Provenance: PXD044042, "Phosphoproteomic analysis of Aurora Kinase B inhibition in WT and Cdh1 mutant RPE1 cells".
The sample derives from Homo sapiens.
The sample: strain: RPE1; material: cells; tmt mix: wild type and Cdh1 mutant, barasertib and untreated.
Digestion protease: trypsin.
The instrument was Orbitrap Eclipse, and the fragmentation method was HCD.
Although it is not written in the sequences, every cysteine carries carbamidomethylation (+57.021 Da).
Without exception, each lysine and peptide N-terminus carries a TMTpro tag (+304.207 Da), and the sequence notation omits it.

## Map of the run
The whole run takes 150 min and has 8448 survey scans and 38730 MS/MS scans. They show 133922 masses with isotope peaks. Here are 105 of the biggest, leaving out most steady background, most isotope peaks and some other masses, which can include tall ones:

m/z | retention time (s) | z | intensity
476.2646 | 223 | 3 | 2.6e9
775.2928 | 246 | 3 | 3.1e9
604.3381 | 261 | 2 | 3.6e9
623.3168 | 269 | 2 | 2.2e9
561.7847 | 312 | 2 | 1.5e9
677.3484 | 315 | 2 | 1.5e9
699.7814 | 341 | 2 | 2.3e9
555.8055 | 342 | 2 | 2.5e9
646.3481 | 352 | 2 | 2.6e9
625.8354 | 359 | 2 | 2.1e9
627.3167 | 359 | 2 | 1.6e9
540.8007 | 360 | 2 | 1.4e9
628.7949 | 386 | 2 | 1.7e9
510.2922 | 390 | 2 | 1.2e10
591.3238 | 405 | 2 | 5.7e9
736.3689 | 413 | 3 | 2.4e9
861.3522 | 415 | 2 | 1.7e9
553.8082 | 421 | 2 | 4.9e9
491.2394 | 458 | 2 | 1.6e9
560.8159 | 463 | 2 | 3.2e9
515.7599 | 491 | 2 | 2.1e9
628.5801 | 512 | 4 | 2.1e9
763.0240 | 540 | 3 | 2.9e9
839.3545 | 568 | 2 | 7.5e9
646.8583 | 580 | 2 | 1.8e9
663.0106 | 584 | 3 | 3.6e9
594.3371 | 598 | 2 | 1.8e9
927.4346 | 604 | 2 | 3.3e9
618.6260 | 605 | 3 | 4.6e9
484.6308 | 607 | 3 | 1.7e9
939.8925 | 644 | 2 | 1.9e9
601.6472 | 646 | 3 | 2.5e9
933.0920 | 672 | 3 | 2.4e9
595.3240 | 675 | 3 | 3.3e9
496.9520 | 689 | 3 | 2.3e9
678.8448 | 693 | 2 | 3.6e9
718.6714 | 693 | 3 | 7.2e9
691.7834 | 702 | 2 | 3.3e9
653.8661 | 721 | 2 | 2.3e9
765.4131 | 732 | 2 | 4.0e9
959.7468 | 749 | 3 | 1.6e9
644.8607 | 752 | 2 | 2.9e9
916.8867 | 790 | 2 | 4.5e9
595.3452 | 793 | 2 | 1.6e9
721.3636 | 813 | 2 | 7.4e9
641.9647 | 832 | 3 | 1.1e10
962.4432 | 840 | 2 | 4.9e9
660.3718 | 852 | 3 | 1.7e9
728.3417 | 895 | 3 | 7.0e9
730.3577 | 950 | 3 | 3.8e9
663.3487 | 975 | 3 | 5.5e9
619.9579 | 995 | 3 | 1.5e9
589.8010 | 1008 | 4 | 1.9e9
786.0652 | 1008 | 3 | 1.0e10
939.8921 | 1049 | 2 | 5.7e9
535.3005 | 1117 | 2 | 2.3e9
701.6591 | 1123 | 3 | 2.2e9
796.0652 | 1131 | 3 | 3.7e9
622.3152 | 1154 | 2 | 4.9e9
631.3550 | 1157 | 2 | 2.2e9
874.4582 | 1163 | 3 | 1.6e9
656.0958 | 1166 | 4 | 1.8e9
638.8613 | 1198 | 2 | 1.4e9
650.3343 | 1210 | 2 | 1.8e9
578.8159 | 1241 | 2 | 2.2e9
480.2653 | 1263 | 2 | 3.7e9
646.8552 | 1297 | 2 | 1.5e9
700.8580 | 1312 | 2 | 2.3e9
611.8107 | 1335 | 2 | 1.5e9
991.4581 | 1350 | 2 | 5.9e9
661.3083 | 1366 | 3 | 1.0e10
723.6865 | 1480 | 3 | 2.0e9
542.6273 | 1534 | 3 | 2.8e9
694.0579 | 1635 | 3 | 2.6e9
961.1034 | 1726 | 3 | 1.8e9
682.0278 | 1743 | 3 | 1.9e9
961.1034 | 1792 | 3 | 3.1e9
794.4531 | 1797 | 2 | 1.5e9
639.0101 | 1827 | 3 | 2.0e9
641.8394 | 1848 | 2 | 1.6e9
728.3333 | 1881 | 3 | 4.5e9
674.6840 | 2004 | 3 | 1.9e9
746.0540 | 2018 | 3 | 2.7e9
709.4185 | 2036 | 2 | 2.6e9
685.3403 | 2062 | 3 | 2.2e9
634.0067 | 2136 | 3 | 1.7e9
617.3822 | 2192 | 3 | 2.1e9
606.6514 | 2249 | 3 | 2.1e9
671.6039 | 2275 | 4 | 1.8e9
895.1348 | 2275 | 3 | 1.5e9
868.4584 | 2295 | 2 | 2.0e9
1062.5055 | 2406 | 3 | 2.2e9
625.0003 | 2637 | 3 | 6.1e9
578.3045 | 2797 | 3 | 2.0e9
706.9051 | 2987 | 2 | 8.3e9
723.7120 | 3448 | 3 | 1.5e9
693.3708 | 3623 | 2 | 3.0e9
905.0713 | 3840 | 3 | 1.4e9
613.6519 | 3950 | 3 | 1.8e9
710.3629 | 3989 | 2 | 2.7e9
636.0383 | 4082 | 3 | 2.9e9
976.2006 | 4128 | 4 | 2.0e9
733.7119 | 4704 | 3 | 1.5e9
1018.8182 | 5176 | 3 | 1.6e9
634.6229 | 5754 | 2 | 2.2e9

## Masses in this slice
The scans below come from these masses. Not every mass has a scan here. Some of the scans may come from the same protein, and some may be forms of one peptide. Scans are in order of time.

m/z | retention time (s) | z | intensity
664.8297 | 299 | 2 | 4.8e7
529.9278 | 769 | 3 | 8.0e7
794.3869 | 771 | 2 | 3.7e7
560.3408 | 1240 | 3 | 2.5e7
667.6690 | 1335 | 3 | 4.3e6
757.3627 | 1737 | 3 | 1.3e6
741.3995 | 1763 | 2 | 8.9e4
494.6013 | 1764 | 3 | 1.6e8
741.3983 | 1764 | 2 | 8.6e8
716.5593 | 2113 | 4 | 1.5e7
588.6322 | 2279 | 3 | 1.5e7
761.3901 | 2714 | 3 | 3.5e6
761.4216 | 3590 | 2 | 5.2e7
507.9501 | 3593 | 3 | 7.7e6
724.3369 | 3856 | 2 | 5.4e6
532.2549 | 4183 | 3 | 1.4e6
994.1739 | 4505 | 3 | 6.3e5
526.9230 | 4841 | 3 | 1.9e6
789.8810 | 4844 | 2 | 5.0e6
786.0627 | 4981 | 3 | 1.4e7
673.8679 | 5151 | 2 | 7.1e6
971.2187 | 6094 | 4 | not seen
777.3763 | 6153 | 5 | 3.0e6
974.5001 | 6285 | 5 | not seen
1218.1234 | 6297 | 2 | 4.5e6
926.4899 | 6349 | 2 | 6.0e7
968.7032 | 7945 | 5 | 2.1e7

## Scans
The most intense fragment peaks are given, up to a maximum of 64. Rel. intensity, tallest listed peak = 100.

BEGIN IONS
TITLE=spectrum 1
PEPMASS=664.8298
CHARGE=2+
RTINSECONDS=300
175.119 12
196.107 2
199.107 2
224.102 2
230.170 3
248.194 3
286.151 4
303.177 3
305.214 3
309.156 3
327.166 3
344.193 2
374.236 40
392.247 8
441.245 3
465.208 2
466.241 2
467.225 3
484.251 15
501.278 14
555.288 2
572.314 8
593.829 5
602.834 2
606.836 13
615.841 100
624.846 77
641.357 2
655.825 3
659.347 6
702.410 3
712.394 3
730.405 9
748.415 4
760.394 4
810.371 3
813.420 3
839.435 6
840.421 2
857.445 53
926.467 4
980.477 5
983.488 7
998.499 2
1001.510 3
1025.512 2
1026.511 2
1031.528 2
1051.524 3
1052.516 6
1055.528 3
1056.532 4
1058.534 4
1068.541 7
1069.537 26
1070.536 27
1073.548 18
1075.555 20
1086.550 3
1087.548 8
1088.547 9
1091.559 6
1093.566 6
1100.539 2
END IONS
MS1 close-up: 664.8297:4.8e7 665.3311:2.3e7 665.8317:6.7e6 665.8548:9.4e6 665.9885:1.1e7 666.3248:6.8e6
Peaks accounted for:
y1: 175.12
y2: 303.18
y4: 501.28
y5: 572.31
y6: 659.35
y7: 760.39
y8: 857.45
y2-17: 286.15
y4-17: 484.25
y5-17: 555.29
y8-18: 839.44
y8-17: 840.42
b5-98: 730.41
b5-18: 810.37
p-98(2+): 615.84
p-18(2+): 655.83
internal PTQ-18: 309.16
internal PTQ: 327.17
intact tag: 305.21
Sequence: S(ph)PTSAPTQR
Reliability: confident

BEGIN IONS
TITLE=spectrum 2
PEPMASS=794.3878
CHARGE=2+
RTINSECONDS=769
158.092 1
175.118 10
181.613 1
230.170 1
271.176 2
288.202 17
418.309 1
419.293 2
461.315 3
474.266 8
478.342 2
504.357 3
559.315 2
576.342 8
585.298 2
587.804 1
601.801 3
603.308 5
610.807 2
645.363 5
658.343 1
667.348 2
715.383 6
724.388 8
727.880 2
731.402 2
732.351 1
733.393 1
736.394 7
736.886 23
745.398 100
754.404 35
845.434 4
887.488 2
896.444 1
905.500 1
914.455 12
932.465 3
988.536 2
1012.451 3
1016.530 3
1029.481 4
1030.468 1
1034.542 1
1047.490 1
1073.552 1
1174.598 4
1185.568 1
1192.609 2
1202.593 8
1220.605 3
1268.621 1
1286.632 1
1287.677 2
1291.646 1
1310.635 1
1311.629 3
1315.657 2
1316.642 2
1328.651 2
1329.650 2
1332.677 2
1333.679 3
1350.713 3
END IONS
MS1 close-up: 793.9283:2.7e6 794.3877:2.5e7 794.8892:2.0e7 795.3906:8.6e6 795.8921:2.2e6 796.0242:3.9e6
Peaks accounted for:
y1: 175.12
y2: 288.20
y4: 474.27
y5: 603.31
y6: 732.35
y7: 845.43
b1: 461.32
b2: 576.34
y1-17: 158.09
y2-17: 271.18
y5-18: 585.30
y8-98: 914.46
y9-98: 1029.48
b2-17: 559.32
b3-98: 645.36
b5-98: 887.49
b6-98: 1016.53
b7-98: 1073.55
b8-98: 1202.59
b8-98(2+): 601.80
b9-98(2+): 658.34
p-98(2+): 745.40
Sequence: RDS(ph)LEEGELR
Reliability: confident

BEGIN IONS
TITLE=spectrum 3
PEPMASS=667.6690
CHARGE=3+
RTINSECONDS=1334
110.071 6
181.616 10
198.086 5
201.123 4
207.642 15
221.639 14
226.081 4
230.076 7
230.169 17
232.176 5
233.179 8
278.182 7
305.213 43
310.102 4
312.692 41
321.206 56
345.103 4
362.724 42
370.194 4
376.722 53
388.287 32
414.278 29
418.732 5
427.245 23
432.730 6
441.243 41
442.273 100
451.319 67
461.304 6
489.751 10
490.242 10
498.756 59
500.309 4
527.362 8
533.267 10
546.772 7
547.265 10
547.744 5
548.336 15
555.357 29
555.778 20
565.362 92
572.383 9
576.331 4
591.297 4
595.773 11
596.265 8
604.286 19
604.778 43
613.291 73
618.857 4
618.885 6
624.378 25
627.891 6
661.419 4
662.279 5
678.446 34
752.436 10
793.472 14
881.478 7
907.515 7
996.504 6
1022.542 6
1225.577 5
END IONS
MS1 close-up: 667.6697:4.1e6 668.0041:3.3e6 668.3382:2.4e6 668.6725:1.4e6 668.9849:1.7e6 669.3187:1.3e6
Peaks accounted for:
y1: 451.32
y2: 565.36
y3: 678.45
y4: 793.47
y5: 907.52
y6: 1022.54
b1: 442.27
b1(2+): 221.64
b2: 555.36
b2(2+): 278.18
b6(2+): 547.74
b8(2+): 662.28
y2-17: 548.34
y3-17: 661.42
b3-98: 624.38
b3-98(2+): 312.69
b4-98: 752.44
b4-98(2+): 376.72
b5-98: 881.48
b5-98(2+): 441.24
b6-98: 996.50
b6-98(2+): 498.76
b7-98(2+): 555.78
b8-98: 1225.58
b8-98(2+): 613.29
a1: 414.28
a2: 527.36
internal DN: 230.08
internal DND: 345.10
imm(H): 110.07
intact tag: 305.21
Sequence: HLS(ph)QEDNDLNK
Reliability: confident

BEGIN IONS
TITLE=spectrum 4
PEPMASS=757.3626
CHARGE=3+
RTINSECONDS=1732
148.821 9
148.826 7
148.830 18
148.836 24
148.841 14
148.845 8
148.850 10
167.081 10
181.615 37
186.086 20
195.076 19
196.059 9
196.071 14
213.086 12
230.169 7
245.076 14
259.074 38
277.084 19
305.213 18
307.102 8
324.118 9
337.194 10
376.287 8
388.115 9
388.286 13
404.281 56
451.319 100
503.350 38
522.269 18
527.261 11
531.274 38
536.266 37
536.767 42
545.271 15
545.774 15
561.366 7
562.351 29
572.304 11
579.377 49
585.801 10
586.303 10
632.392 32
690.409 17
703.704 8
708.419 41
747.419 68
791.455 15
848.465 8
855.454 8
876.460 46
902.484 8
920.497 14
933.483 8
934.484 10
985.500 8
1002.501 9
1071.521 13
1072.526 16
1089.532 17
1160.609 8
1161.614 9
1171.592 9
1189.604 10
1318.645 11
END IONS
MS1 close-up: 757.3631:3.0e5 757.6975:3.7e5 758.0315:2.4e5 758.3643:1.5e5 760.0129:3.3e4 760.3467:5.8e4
Peaks accounted for:
y1: 451.32
y2: 579.38
y3: 708.42
y4: 855.45
y7(2+): 585.80
b1: 404.28
b2: 503.35
b3: 632.39
b4: 747.42
b5: 876.46
b6: 933.48
y2-18: 561.37
y2-17: 562.35
y3-18: 690.41
y4-64: 791.46
y5-64: 920.50
b7-98: 1002.50
b8-98: 1089.53
a1: 376.29
a5: 848.47
internal ED: 245.08
internal EM(ox)-18: 259.07
internal EM(ox): 277.08
intact tag: 305.21
y7(2+) isotope: 586.30
Sequence: VVEDEGS(ph)SVEM(ox)EQK
Reliability: likely
Other possibilities: VVEDEGSS(ph)VEM(ox)EQK, unlikely

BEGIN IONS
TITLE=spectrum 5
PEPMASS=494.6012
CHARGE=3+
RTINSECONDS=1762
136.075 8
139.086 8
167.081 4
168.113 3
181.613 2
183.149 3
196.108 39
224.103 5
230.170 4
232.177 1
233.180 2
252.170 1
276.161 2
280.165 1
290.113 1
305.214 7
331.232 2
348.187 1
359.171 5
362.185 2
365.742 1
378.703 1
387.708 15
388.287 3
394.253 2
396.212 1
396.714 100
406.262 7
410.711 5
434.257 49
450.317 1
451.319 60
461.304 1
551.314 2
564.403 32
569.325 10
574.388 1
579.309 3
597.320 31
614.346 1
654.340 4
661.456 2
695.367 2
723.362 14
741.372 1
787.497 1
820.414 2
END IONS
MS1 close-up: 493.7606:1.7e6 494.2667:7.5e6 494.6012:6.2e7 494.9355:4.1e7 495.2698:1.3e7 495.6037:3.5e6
Peaks accounted for:
y1: 451.32
y2: 564.40
y3: 661.46
y3(2+): 331.23
b1: 434.26
b2: 597.32
b3: 654.34
y4-98(2+): 365.74
y5-98: 787.50
y5-98(2+): 394.25
b2-18: 579.31
b4-98: 723.36
b5-98: 820.41
a1: 406.26
a2: 569.33
imm(Y): 136.08
intact tag: 305.21
Sequence: EYGS(ph)PLK
Reliability: confident

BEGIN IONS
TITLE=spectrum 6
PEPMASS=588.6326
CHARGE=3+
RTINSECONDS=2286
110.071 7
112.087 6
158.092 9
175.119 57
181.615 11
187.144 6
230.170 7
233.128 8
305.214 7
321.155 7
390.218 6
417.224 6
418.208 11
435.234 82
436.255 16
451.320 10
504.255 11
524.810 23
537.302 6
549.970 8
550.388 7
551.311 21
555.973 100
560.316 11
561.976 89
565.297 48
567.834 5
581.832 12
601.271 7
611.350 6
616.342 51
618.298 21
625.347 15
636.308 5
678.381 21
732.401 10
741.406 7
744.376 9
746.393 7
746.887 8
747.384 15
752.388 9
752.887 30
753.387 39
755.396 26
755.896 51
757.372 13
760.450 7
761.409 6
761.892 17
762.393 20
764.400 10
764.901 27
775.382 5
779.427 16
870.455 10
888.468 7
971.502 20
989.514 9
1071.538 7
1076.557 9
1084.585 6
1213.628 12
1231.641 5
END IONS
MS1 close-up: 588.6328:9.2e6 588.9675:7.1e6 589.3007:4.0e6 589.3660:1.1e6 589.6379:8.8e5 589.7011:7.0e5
Peaks accounted for:
y1: 175.12
y3: 435.23
b1: 436.26
b2: 565.30
b3: 678.38
b4: 779.43
b6(2+): 524.81
b7(2+): 581.83
y1-17: 158.09
y2-17: 321.16
y3-18: 417.22
y3-17: 418.21
y4-98: 504.26
y5-98: 618.30
y9-98(2+): 551.31
b8-98(2+): 616.34
b10-98(2+): 746.39
a2: 537.30
p-98(3+): 555.97
imm(R-17): 112.09
intact tag: 305.21
Sequence: MEITIRNS(ph)PYR
Reliability: confident

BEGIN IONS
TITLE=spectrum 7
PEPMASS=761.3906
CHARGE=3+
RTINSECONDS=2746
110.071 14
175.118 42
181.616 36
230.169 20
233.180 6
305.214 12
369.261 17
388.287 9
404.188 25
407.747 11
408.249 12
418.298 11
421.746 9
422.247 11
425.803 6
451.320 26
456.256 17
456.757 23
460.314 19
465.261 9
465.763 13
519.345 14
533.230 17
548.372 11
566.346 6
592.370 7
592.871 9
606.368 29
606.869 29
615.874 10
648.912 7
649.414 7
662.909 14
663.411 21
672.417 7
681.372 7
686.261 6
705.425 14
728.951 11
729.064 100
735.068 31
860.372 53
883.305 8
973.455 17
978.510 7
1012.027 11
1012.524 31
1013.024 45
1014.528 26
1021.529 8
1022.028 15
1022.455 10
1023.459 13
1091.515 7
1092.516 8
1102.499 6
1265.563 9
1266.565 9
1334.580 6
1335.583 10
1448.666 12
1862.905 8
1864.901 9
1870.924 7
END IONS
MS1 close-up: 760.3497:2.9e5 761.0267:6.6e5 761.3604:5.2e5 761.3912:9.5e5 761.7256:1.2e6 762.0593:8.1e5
Peaks accounted for:
y1: 175.12
y4: 404.19
y5: 533.23
y8: 860.37
y9: 973.46
y10: 1102.50
y11: 1265.56
b1(2+): 369.26
b2(2+): 425.80
y12-98: 1334.58
b3-98(2+): 460.31
b5-98(2+): 606.37
b6-98(2+): 662.91
intact tag: 305.21
b5-98(2+) isotope: 606.87
b6-98(2+) isotope: 663.41
y11 isotope: 1266.57
y12-98 isotope: 1335.58
Sequence: KLS(ph)YEIPTEEGGDR
Reliability: confident

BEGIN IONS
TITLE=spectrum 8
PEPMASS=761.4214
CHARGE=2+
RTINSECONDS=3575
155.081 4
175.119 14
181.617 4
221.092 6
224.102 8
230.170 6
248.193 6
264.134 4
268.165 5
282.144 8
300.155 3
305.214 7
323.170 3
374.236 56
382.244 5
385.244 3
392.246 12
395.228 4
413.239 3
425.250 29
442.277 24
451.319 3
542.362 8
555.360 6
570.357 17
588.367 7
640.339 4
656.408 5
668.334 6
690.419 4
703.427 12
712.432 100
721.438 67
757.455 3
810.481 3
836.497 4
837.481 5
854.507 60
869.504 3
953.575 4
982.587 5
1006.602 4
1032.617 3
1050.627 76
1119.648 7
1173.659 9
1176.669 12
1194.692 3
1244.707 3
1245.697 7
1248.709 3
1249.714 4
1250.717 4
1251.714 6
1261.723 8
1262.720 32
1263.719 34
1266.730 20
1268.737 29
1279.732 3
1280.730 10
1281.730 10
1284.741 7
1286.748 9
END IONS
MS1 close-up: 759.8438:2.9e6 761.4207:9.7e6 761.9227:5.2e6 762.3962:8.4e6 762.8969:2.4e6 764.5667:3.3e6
Peaks accounted for:
y1: 175.12
y4: 442.28
y5: 555.36
y6: 656.41
y7: 757.46
y8: 854.51
y9: 953.58
y10: 1050.63
b3: 668.33
y4-17: 425.25
y8-18: 836.50
y8-17: 837.48
y10-18: 1032.62
b3-98: 570.36
b6-98: 869.50
b7-98: 982.59
a3: 640.34
p-98(2+): 712.43
internal PG: 155.08
internal LPG: 268.17
internal PTT-18: 282.14
internal PTT: 300.16
internal PVPT: 395.23
internal PTTL: 413.24
intact tag: 305.21
Sequence: S(ph)PVPTTLPGLR
Reliability: confident

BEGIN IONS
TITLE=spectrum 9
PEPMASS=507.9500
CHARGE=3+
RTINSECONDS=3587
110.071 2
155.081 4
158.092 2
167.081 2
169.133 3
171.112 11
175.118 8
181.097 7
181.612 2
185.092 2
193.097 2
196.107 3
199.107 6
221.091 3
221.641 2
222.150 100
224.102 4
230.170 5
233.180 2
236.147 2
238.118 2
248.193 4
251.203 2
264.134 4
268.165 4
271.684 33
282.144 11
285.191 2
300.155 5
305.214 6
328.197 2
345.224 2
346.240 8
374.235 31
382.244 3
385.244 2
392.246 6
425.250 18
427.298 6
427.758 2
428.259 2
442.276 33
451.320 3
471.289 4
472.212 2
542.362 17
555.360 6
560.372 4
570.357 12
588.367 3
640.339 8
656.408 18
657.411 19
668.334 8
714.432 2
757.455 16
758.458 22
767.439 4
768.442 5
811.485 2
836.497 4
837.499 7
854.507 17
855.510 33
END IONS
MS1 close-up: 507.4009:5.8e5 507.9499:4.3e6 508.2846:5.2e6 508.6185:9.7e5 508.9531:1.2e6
Same neutral mass as scan 8, at another charge and at about the same time. Shared peaks include scan 8's b3, y1, y4, y5, y6, y7 and y8.
Peaks accounted for:
y1: 175.12
y3: 345.22
y4: 442.28
y4(2+): 221.64
y5: 555.36
y6: 656.41
y7: 757.46
y8: 854.51
y8(2+): 427.76
b1: 472.21
b3: 668.33
y1-17: 158.09
y3-17: 328.20
y4-17: 425.25
y8-18: 836.50
b2-98: 471.29
b3-98: 570.36
a3: 640.34
internal LPG: 268.17
internal PTT-18: 282.14
internal PTT: 300.16
intact tag: 305.21
Sequence: S(ph)PVPTTLPGLR
Reliability: confident

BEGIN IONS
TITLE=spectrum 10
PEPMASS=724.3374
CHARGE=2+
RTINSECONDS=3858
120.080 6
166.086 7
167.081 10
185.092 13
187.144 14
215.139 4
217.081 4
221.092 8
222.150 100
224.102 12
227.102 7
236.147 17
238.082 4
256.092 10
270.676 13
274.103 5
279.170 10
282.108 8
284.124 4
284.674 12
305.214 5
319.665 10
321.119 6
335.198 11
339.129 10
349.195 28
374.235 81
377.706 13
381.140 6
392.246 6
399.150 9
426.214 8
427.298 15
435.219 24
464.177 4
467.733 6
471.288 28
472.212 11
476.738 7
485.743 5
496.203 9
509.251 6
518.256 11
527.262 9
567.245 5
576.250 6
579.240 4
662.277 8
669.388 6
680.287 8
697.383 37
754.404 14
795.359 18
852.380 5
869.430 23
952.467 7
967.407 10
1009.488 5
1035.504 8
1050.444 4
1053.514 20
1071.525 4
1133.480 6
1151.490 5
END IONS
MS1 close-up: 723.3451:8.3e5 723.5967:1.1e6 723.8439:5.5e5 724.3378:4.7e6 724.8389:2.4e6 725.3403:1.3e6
Peaks accounted for: none
Sequence: no confident match

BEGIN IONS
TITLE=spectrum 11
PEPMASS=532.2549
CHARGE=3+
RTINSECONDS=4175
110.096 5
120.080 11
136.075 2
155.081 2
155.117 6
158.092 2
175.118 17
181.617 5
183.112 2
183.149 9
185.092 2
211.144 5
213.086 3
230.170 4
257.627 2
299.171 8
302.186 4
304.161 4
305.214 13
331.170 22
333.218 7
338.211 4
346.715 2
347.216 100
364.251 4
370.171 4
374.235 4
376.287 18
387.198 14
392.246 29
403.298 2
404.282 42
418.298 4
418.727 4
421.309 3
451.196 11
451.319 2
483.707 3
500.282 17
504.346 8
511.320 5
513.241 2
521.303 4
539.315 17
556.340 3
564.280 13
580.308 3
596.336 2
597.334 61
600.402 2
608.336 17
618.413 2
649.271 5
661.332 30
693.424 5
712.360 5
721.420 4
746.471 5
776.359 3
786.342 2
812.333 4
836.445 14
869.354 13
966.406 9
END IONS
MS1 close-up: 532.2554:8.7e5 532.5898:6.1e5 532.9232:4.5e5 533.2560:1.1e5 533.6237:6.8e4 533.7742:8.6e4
Peaks accounted for:
y1: 175.12
y2: 304.16
y3: 451.20
y4: 564.28
y5: 661.33
y5(2+): 331.17
y6: 776.36
b1: 392.25
b2: 539.32
y1-17: 158.09
y3-64: 387.20
y4-64: 500.28
y5-64: 597.33
y5-64(2+): 299.17
y6-64: 712.36
b2-18: 521.30
b3-98: 608.34
b4-98: 721.42
b5-98: 836.45
a1: 364.25
a2: 511.32
imm(F): 120.08
intact tag: 305.21
Sequence: SFS(ph)LDPLM(ox)ER
Reliability: confident

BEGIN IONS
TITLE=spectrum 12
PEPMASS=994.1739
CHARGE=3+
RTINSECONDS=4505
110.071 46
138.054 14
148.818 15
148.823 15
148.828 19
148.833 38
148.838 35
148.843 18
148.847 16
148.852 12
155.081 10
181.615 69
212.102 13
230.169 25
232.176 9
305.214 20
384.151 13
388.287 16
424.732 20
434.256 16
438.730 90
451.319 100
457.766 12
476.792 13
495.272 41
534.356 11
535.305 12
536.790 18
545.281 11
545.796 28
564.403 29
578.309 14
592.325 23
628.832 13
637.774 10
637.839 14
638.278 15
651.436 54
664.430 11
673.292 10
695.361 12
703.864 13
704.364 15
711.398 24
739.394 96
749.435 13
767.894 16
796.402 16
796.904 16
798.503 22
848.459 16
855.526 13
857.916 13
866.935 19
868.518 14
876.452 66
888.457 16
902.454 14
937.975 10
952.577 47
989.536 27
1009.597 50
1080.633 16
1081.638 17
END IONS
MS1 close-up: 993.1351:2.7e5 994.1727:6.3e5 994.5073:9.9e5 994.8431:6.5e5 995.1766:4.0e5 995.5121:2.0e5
Peaks accounted for:
y1: 451.32
y2: 564.40
y3: 651.44
y4: 798.50
y5: 855.53
y6: 952.58
y6(2+): 476.79
y7: 1009.60
y8: 1080.63
y11(2+): 695.36
b1: 434.26
b2: 535.31
b3: 592.33
b4: 739.39
b5: 876.45
b5(2+): 438.73
b6: 989.54
b6(2+): 495.27
b7(2+): 545.80
b10(2+): 703.86
b11(2+): 767.89
b12(2+): 796.40
b7-18(2+): 536.79
b9-18(2+): 637.84
a4: 711.40
a5: 848.46
internal GP: 155.08
internal GPG: 212.10
imm(H): 110.07
intact tag: 305.21
b10(2+) isotope: 704.36
b12(2+) isotope: 796.90
y8 isotope: 1081.64
Sequence: ETGFHLTTTNQGAS(ph)AAGPGFSLK
Reliability: confident

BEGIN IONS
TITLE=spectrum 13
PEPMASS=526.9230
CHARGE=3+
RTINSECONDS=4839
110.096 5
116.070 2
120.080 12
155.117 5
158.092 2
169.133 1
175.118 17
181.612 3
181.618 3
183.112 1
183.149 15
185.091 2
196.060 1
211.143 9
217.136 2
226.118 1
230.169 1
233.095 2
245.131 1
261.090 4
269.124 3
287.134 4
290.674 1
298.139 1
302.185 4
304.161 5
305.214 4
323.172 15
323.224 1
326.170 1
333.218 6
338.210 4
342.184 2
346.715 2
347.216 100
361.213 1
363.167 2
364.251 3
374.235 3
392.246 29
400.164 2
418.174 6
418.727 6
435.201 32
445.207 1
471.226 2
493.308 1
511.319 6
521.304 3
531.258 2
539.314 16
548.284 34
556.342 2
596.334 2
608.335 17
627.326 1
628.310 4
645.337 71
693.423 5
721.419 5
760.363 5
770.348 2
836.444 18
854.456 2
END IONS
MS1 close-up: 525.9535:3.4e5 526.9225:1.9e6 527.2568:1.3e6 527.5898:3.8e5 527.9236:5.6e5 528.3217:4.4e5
Against scan 11, this peptide measures about 16.00 Da lighter. The peaks in common include that scan's b1, b2, y1 and y2. Shifted by that mass, divided by the ion's charge: scan 11's y3 to 435.20, y4 to 548.28, y5 to 645.34, y5(2+) to 323.17, y6 to 760.36.
Peaks accounted for:
y1: 175.12
y2: 304.16
y3: 435.20
y4: 548.28
y5: 645.34
y5(2+): 323.17
y6: 760.36
b1: 392.25
b2: 539.31
y1-17: 158.09
y2-17: 287.13
y3-17: 418.17
y4-17: 531.26
y5-18: 627.33
y5-17: 628.31
b2-18: 521.30
b3-98: 608.34
b4-98: 721.42
b5-98: 836.44
a1: 364.25
a2: 511.32
internal PL-28: 183.15
internal PL: 211.14
internal LM-28: 217.14
internal ME-28: 233.10
internal LM: 245.13
internal ME: 261.09
internal LDP: 326.17
internal PLM: 342.18
internal PLME: 471.23
imm(F): 120.08
intact tag: 305.21
Sequence: SFS(ph)LDPLMER
Reliability: confident

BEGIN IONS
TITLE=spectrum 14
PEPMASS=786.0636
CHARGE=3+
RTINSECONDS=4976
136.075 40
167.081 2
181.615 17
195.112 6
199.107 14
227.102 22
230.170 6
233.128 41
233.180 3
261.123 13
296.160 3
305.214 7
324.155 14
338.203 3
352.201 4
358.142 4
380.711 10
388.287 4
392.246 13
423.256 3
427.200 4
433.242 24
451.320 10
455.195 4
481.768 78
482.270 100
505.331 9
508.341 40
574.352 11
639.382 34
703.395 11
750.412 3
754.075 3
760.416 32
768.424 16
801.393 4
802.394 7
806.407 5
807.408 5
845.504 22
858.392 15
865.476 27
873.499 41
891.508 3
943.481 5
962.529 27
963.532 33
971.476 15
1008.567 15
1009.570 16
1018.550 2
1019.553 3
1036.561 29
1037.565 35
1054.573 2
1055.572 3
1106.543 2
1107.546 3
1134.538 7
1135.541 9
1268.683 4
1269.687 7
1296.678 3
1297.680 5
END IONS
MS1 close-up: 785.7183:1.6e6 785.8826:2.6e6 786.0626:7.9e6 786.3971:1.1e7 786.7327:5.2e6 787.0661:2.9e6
Peaks accounted for:
y1: 451.32
y2: 508.34
y3: 639.38
y4: 768.42
y5: 865.48
y5(2+): 433.24
y6: 962.53
y6(2+): 481.77
b1: 392.25
b2: 505.33
b5: 858.39
b6: 971.48
b7: 1134.54
y4-18: 750.41
b3-98: 574.35
b4-98: 703.40
b5-98: 760.42
b6-98: 873.50
b7-98: 1036.56
b9-98: 1296.68
a6: 943.48
a7: 1106.54
internal PP: 195.11
internal PE-28: 199.11
internal PE: 227.10
internal YP-28: 233.13
internal YP: 261.12
internal PPE: 324.16
internal PEM: 358.14
internal PPEM: 455.20
imm(Y): 136.08
intact tag: 305.21
y6 isotope: 963.53
b7-98 isotope: 1037.57
a7 isotope: 1107.55
b7 isotope: 1135.54
Sequence: SLS(ph)EGLYPYPPEMGK
Reliability: confident

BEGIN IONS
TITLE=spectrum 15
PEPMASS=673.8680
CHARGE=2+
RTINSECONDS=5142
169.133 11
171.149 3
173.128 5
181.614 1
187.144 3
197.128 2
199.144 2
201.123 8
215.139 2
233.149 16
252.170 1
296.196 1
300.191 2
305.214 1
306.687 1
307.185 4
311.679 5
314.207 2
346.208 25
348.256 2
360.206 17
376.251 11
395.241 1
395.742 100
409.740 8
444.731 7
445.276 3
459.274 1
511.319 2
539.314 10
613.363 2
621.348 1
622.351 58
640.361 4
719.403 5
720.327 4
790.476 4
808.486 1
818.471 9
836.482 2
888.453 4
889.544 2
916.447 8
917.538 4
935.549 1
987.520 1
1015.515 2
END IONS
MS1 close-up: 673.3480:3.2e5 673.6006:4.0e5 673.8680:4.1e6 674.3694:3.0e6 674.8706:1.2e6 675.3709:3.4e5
Peaks accounted for:
y2: 233.15
b1: 376.25
b2: 539.31
b3: 720.33
b5: 916.45
b6: 1015.52
y2-18: 215.14
y3-18: 314.21
b3-98: 622.35
b4-98: 719.40
b5-98: 818.47
b6-98: 917.54
a1: 348.26
a2: 511.32
a5: 888.45
a6: 987.52
internal PVV: 296.20
internal VVT: 300.19
intact tag: 305.21
Sequence: AYT(ph)PVVVTL
Reliability: confident

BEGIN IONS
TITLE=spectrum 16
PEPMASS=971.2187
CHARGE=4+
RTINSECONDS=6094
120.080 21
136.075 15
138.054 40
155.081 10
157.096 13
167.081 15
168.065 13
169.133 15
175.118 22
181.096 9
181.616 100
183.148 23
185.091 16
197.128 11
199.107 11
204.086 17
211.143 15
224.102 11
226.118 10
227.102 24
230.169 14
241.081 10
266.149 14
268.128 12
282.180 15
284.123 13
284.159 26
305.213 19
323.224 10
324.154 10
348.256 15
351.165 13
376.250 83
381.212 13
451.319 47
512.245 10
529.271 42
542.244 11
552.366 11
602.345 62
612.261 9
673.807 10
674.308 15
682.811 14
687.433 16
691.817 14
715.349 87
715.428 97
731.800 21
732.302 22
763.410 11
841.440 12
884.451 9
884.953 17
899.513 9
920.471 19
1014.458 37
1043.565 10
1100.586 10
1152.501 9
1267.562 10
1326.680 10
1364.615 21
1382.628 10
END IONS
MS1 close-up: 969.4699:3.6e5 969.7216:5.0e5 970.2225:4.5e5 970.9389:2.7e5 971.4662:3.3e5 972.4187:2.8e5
Peaks accounted for:
y1: 175.12
y4: 529.27
y5: 715.35
y8: 1014.46
y12(2+): 731.80
b1: 376.25
b3: 602.35
b4: 715.43
b6: 899.51
b8: 1043.57
b9: 1100.59
b11: 1326.68
y4-17: 512.25
y9-98(2+): 542.24
y11-98: 1267.56
y12-98: 1364.62
y12-98(2+): 682.81
y25-18(2+): 1382.63
a1: 348.26
a4: 687.43
internal GP: 155.08
internal PS-28: 157.10
internal PS-18: 167.08
internal PV-28: 169.13
internal PT-18: 181.10
internal LP-28: 183.15
internal PS: 185.09
internal PV: 197.13
internal PT: 199.11
internal LP: 211.14
internal PQ: 226.12
internal PE: 227.10
internal SPV-18: 266.15
internal PLA: 282.18
internal GPE: 284.12
internal SPV: 284.16
internal PEP: 324.15
internal PSPV: 381.21
imm(F): 120.08
intact tag: 305.21
y12(2+) isotope: 732.30
Sequence: APELPSGSGPEPLAPSPVSPTFPPSS(ph)PSDWPQER
Reliability: probable

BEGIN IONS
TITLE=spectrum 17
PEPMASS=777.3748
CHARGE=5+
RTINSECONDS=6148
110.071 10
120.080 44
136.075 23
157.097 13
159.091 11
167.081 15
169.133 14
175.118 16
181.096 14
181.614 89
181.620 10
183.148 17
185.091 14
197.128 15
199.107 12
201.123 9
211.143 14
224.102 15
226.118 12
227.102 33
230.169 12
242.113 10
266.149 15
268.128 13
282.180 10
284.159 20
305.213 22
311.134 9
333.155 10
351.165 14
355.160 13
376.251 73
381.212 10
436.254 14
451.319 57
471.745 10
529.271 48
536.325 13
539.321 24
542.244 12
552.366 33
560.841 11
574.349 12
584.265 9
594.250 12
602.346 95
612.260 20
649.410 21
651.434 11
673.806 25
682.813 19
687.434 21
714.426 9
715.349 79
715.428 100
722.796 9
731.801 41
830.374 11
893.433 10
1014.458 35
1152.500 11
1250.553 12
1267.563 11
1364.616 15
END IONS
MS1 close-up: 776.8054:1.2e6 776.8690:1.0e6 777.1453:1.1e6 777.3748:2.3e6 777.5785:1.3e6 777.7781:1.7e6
Peaks accounted for:
y1: 175.12
y4: 529.27
y5: 715.35
y6: 830.37
y8: 1014.46
y12(2+): 731.80
b1: 376.25
b3: 602.35
b4: 715.43
y9-98(2+): 542.24
y11-98: 1267.56
y12-98: 1364.62
y12-98(2+): 682.81
y12-18(2+): 722.80
a3: 574.35
a4: 687.43
internal PS-28: 157.10
internal PS-18: 167.08
internal PV-28: 169.13
internal PT-18: 181.10
internal LP-28: 183.15
internal PS: 185.09
internal PV: 197.13
internal PT: 199.11
internal LP: 211.14
internal PSG-18: 224.10
internal PQ: 226.12
internal PE: 227.10
internal PSG: 242.11
internal SPV-18: 266.15
internal PLA: 282.18
internal SPV: 284.16
internal PQE: 355.16
internal PSPV: 381.21
imm(F): 120.08
imm(W): 159.09
intact tag: 305.21
Sequence: APELPSGSGPEPLAPSPVSPTFPPSS(ph)PSDWPQER selected as M+1
Reliability: probable

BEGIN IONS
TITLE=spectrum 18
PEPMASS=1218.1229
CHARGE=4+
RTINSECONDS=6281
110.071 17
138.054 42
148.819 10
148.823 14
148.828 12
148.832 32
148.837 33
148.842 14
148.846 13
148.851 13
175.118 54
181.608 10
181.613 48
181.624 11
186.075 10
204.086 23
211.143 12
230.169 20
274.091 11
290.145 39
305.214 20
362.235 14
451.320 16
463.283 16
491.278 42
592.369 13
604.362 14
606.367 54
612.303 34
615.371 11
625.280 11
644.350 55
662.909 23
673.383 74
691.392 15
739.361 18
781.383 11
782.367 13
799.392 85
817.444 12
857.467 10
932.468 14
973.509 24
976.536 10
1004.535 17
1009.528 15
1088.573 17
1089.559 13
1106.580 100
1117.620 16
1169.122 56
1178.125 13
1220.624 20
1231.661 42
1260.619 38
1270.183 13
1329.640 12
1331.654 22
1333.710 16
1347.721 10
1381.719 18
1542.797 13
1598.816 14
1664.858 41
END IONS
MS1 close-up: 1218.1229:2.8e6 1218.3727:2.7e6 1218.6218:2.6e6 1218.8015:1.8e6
Peaks accounted for:
y1: 175.12
y5: 644.35
y8: 973.51
y11: 1260.62
y12: 1331.65
y15: 1598.82
b5-98(2+): 606.37
b6-98(2+): 662.91
b17-98(2+): 1270.18
imm(H): 110.07
intact tag: 305.21
Sequence: KLS(ph)YEIPTEEGGDRYPLPGHLASAGPLASAESLEPVSWR selected as M+1
Reliability: possible

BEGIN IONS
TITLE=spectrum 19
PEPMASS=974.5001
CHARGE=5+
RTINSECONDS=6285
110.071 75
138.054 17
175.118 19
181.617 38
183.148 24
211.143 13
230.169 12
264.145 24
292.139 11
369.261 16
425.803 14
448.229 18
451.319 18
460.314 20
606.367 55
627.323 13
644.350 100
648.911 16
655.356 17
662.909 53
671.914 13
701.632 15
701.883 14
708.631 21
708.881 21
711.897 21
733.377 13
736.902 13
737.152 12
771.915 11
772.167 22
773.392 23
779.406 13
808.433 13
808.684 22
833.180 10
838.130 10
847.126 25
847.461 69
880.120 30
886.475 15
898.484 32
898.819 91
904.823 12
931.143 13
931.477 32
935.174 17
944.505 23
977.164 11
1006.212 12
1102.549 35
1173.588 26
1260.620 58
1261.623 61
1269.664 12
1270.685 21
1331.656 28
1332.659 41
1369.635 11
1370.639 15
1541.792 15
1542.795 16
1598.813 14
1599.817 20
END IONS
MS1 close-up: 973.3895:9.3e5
Compared with scan 7, the neutral mass is about 2586.31 Da heavier. Recurring here: that scan's b1(2+), b2(2+) and y1.
Peaks accounted for:
y1: 175.12
y3: 448.23
y5: 644.35
y6: 773.39
y7: 886.48
y9: 1102.55
y10: 1173.59
y11: 1260.62
y12: 1331.66
y14: 1541.79
y15: 1598.81
b1(2+): 369.26
b2(2+): 425.80
b5(2+): 655.36
b6(2+): 711.90
b19(3+): 931.14
y5-17: 627.32
b3-98(2+): 460.31
b5-98(2+): 606.37
b6-98(2+): 662.91
b10-17(2+): 931.48
internal IP-28: 183.15
internal IP: 211.14
internal PGH: 292.14
imm(H): 110.07
y11 isotope: 1261.62
y12 isotope: 1332.66
y14 isotope: 1542.80
y15 isotope: 1599.82
Sequence: KLS(ph)YEIPTEEGGDRYPLPGHLASAGPLASAESLEPVSWR
Reliability: probable

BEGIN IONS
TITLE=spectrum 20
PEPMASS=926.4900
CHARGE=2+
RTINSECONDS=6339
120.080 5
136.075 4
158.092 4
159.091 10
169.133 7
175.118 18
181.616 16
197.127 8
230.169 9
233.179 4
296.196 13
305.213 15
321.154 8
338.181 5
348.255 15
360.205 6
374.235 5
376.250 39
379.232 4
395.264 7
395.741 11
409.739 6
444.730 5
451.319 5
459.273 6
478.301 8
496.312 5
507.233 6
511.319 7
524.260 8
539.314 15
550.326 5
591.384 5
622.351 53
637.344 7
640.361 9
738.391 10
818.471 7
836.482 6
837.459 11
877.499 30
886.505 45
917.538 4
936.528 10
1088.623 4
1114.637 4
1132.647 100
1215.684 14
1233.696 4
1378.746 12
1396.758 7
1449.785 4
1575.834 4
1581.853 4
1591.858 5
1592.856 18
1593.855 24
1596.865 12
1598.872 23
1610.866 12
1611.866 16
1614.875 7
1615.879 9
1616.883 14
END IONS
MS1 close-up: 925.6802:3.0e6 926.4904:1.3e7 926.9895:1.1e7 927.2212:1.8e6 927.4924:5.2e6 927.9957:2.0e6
Against scan 15, this peptide measures about 505.24 Da heavier. Recurring here: that scan's b1 and b2. Shifted by that mass: scan 15's y2 to 738.39 (y5 here).
Peaks accounted for:
y1: 175.12
y2: 338.18
y3: 524.26
y4: 637.34
y5: 738.39
y6: 837.46
y7: 936.53
y9: 1132.65
b1: 376.25
b2: 539.31
y1-17: 158.09
y2-17: 321.15
y3-17: 507.23
y9-18: 1114.64
y10-98: 1215.68
y11-98: 1378.75
b3-98: 622.35
b5-98: 818.47
b6-98: 917.54
a1: 348.26
a2: 511.32
p-98(2+): 877.50
internal PV-28: 169.13
internal PV: 197.13
internal PVV: 296.20
internal PVVV: 395.26
internal PVVVT: 496.31
imm(Y): 136.08
imm(W): 159.09
intact tag: 305.21
Sequence: AYT(ph)PVVVTLWYR
Reliability: confident

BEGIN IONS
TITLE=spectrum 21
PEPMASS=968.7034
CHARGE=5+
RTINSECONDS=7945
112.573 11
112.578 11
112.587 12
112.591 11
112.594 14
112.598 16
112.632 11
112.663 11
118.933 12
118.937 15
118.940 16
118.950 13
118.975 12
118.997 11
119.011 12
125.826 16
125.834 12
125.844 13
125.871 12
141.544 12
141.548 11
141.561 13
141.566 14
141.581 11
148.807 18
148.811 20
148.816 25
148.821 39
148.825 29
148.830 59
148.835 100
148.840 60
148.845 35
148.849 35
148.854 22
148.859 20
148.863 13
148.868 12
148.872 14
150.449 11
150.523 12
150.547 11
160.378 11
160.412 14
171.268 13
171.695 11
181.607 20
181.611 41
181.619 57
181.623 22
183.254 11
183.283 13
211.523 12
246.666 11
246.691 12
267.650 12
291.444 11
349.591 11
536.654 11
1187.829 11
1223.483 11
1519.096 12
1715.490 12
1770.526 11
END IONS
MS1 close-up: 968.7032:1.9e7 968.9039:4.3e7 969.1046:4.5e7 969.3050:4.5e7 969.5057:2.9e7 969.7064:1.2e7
Peaks accounted for: none
Sequence: unidentified

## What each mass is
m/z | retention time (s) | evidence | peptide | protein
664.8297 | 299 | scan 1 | S(ph)PTSAPTQR | TNS2
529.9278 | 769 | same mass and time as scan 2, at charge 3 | RDS(ph)LEEGELR | CDK11B (or a close relative)
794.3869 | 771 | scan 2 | RDS(ph)LEEGELR | CDK11B (or a close relative)
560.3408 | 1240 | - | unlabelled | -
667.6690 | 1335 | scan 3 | HLS(ph)QEDNDLNK | CCDC82
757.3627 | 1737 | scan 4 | VVEDEGS(ph)SVEM(ox)EQK (site uncertain) | CCDC82
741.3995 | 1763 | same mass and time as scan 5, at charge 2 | EYGS(ph)PLK | CDK11B (or a close relative)
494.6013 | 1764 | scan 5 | EYGS(ph)PLK | CDK11B (or a close relative)
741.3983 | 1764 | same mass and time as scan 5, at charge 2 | EYGS(ph)PLK | CDK11B (or a close relative)
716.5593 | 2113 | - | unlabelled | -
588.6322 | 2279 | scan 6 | MEITIRNS(ph)PYR | CDK11B (or a close relative)
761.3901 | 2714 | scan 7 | KLS(ph)YEIPTEEGGDR | TNS2
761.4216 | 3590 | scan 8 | S(ph)PVPTTLPGLR | TNS2
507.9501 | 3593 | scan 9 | S(ph)PVPTTLPGLR | TNS2
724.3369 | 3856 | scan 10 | unlabelled | -
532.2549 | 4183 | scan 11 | SFS(ph)LDPLM(ox)ER | TNS2
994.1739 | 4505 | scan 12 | ETGFHLTTTNQGAS(ph)AAGPGFSLK | CDK11B (or a close relative)
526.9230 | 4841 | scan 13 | SFS(ph)LDPLMER | TNS2
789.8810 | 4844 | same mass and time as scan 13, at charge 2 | SFS(ph)LDPLMER | TNS2
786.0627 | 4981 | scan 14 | SLS(ph)EGLYPYPPEMGK | TNS2
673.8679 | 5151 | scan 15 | AYT(ph)PVVVTL | CDK11B
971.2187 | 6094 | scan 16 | APELPSGSGPEPLAPSPVSPTFPPSS(ph)PSDWPQER | TNS2
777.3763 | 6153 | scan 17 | APELPSGSGPEPLAPSPVSPTFPPSS(ph)PSDWPQER selected as M+1 | TNS2
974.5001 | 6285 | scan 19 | KLS(ph)YEIPTEEGGDRYPLPGHLASAGPLASAESLEPVSWR | TNS2
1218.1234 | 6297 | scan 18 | KLS(ph)YEIPTEEGGDRYPLPGHLASAGPLASAESLEPVSWR selected as M+1 (uncertain) | TNS2, if the peptide is right
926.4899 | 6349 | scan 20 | AYT(ph)PVVVTLWYR | CDK11B
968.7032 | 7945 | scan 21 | unlabelled | -

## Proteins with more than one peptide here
- Scans 1, 7, 8, 9, 11, 13, 14, 16, 17 and 19: 7 peptides of Tensin-2 (TNS2, Q63HR2). These scans cover residues 118-127, 646-660, 843-881, 931-939, 957-990 and 1003-1013 of its 1409 residues. Scan 18 may belong here too.
- Scans 2, 5, 6, 12, 15 and 20: 6 peptides of Cyclin-dependent kinase 11B (CDK11B, P21127). These scans cover residues 45-54, 58-68, 586-604 and 772-794 of its 795 residues. 4 of the peptides could also come from a close relative.
- Scans 3 and 4: 2 peptides of Coiled-coil domain-containing protein 82 (CCDC82, Q8N4S0). These scans cover residues 129-139 and 213-226 of its 544 residues.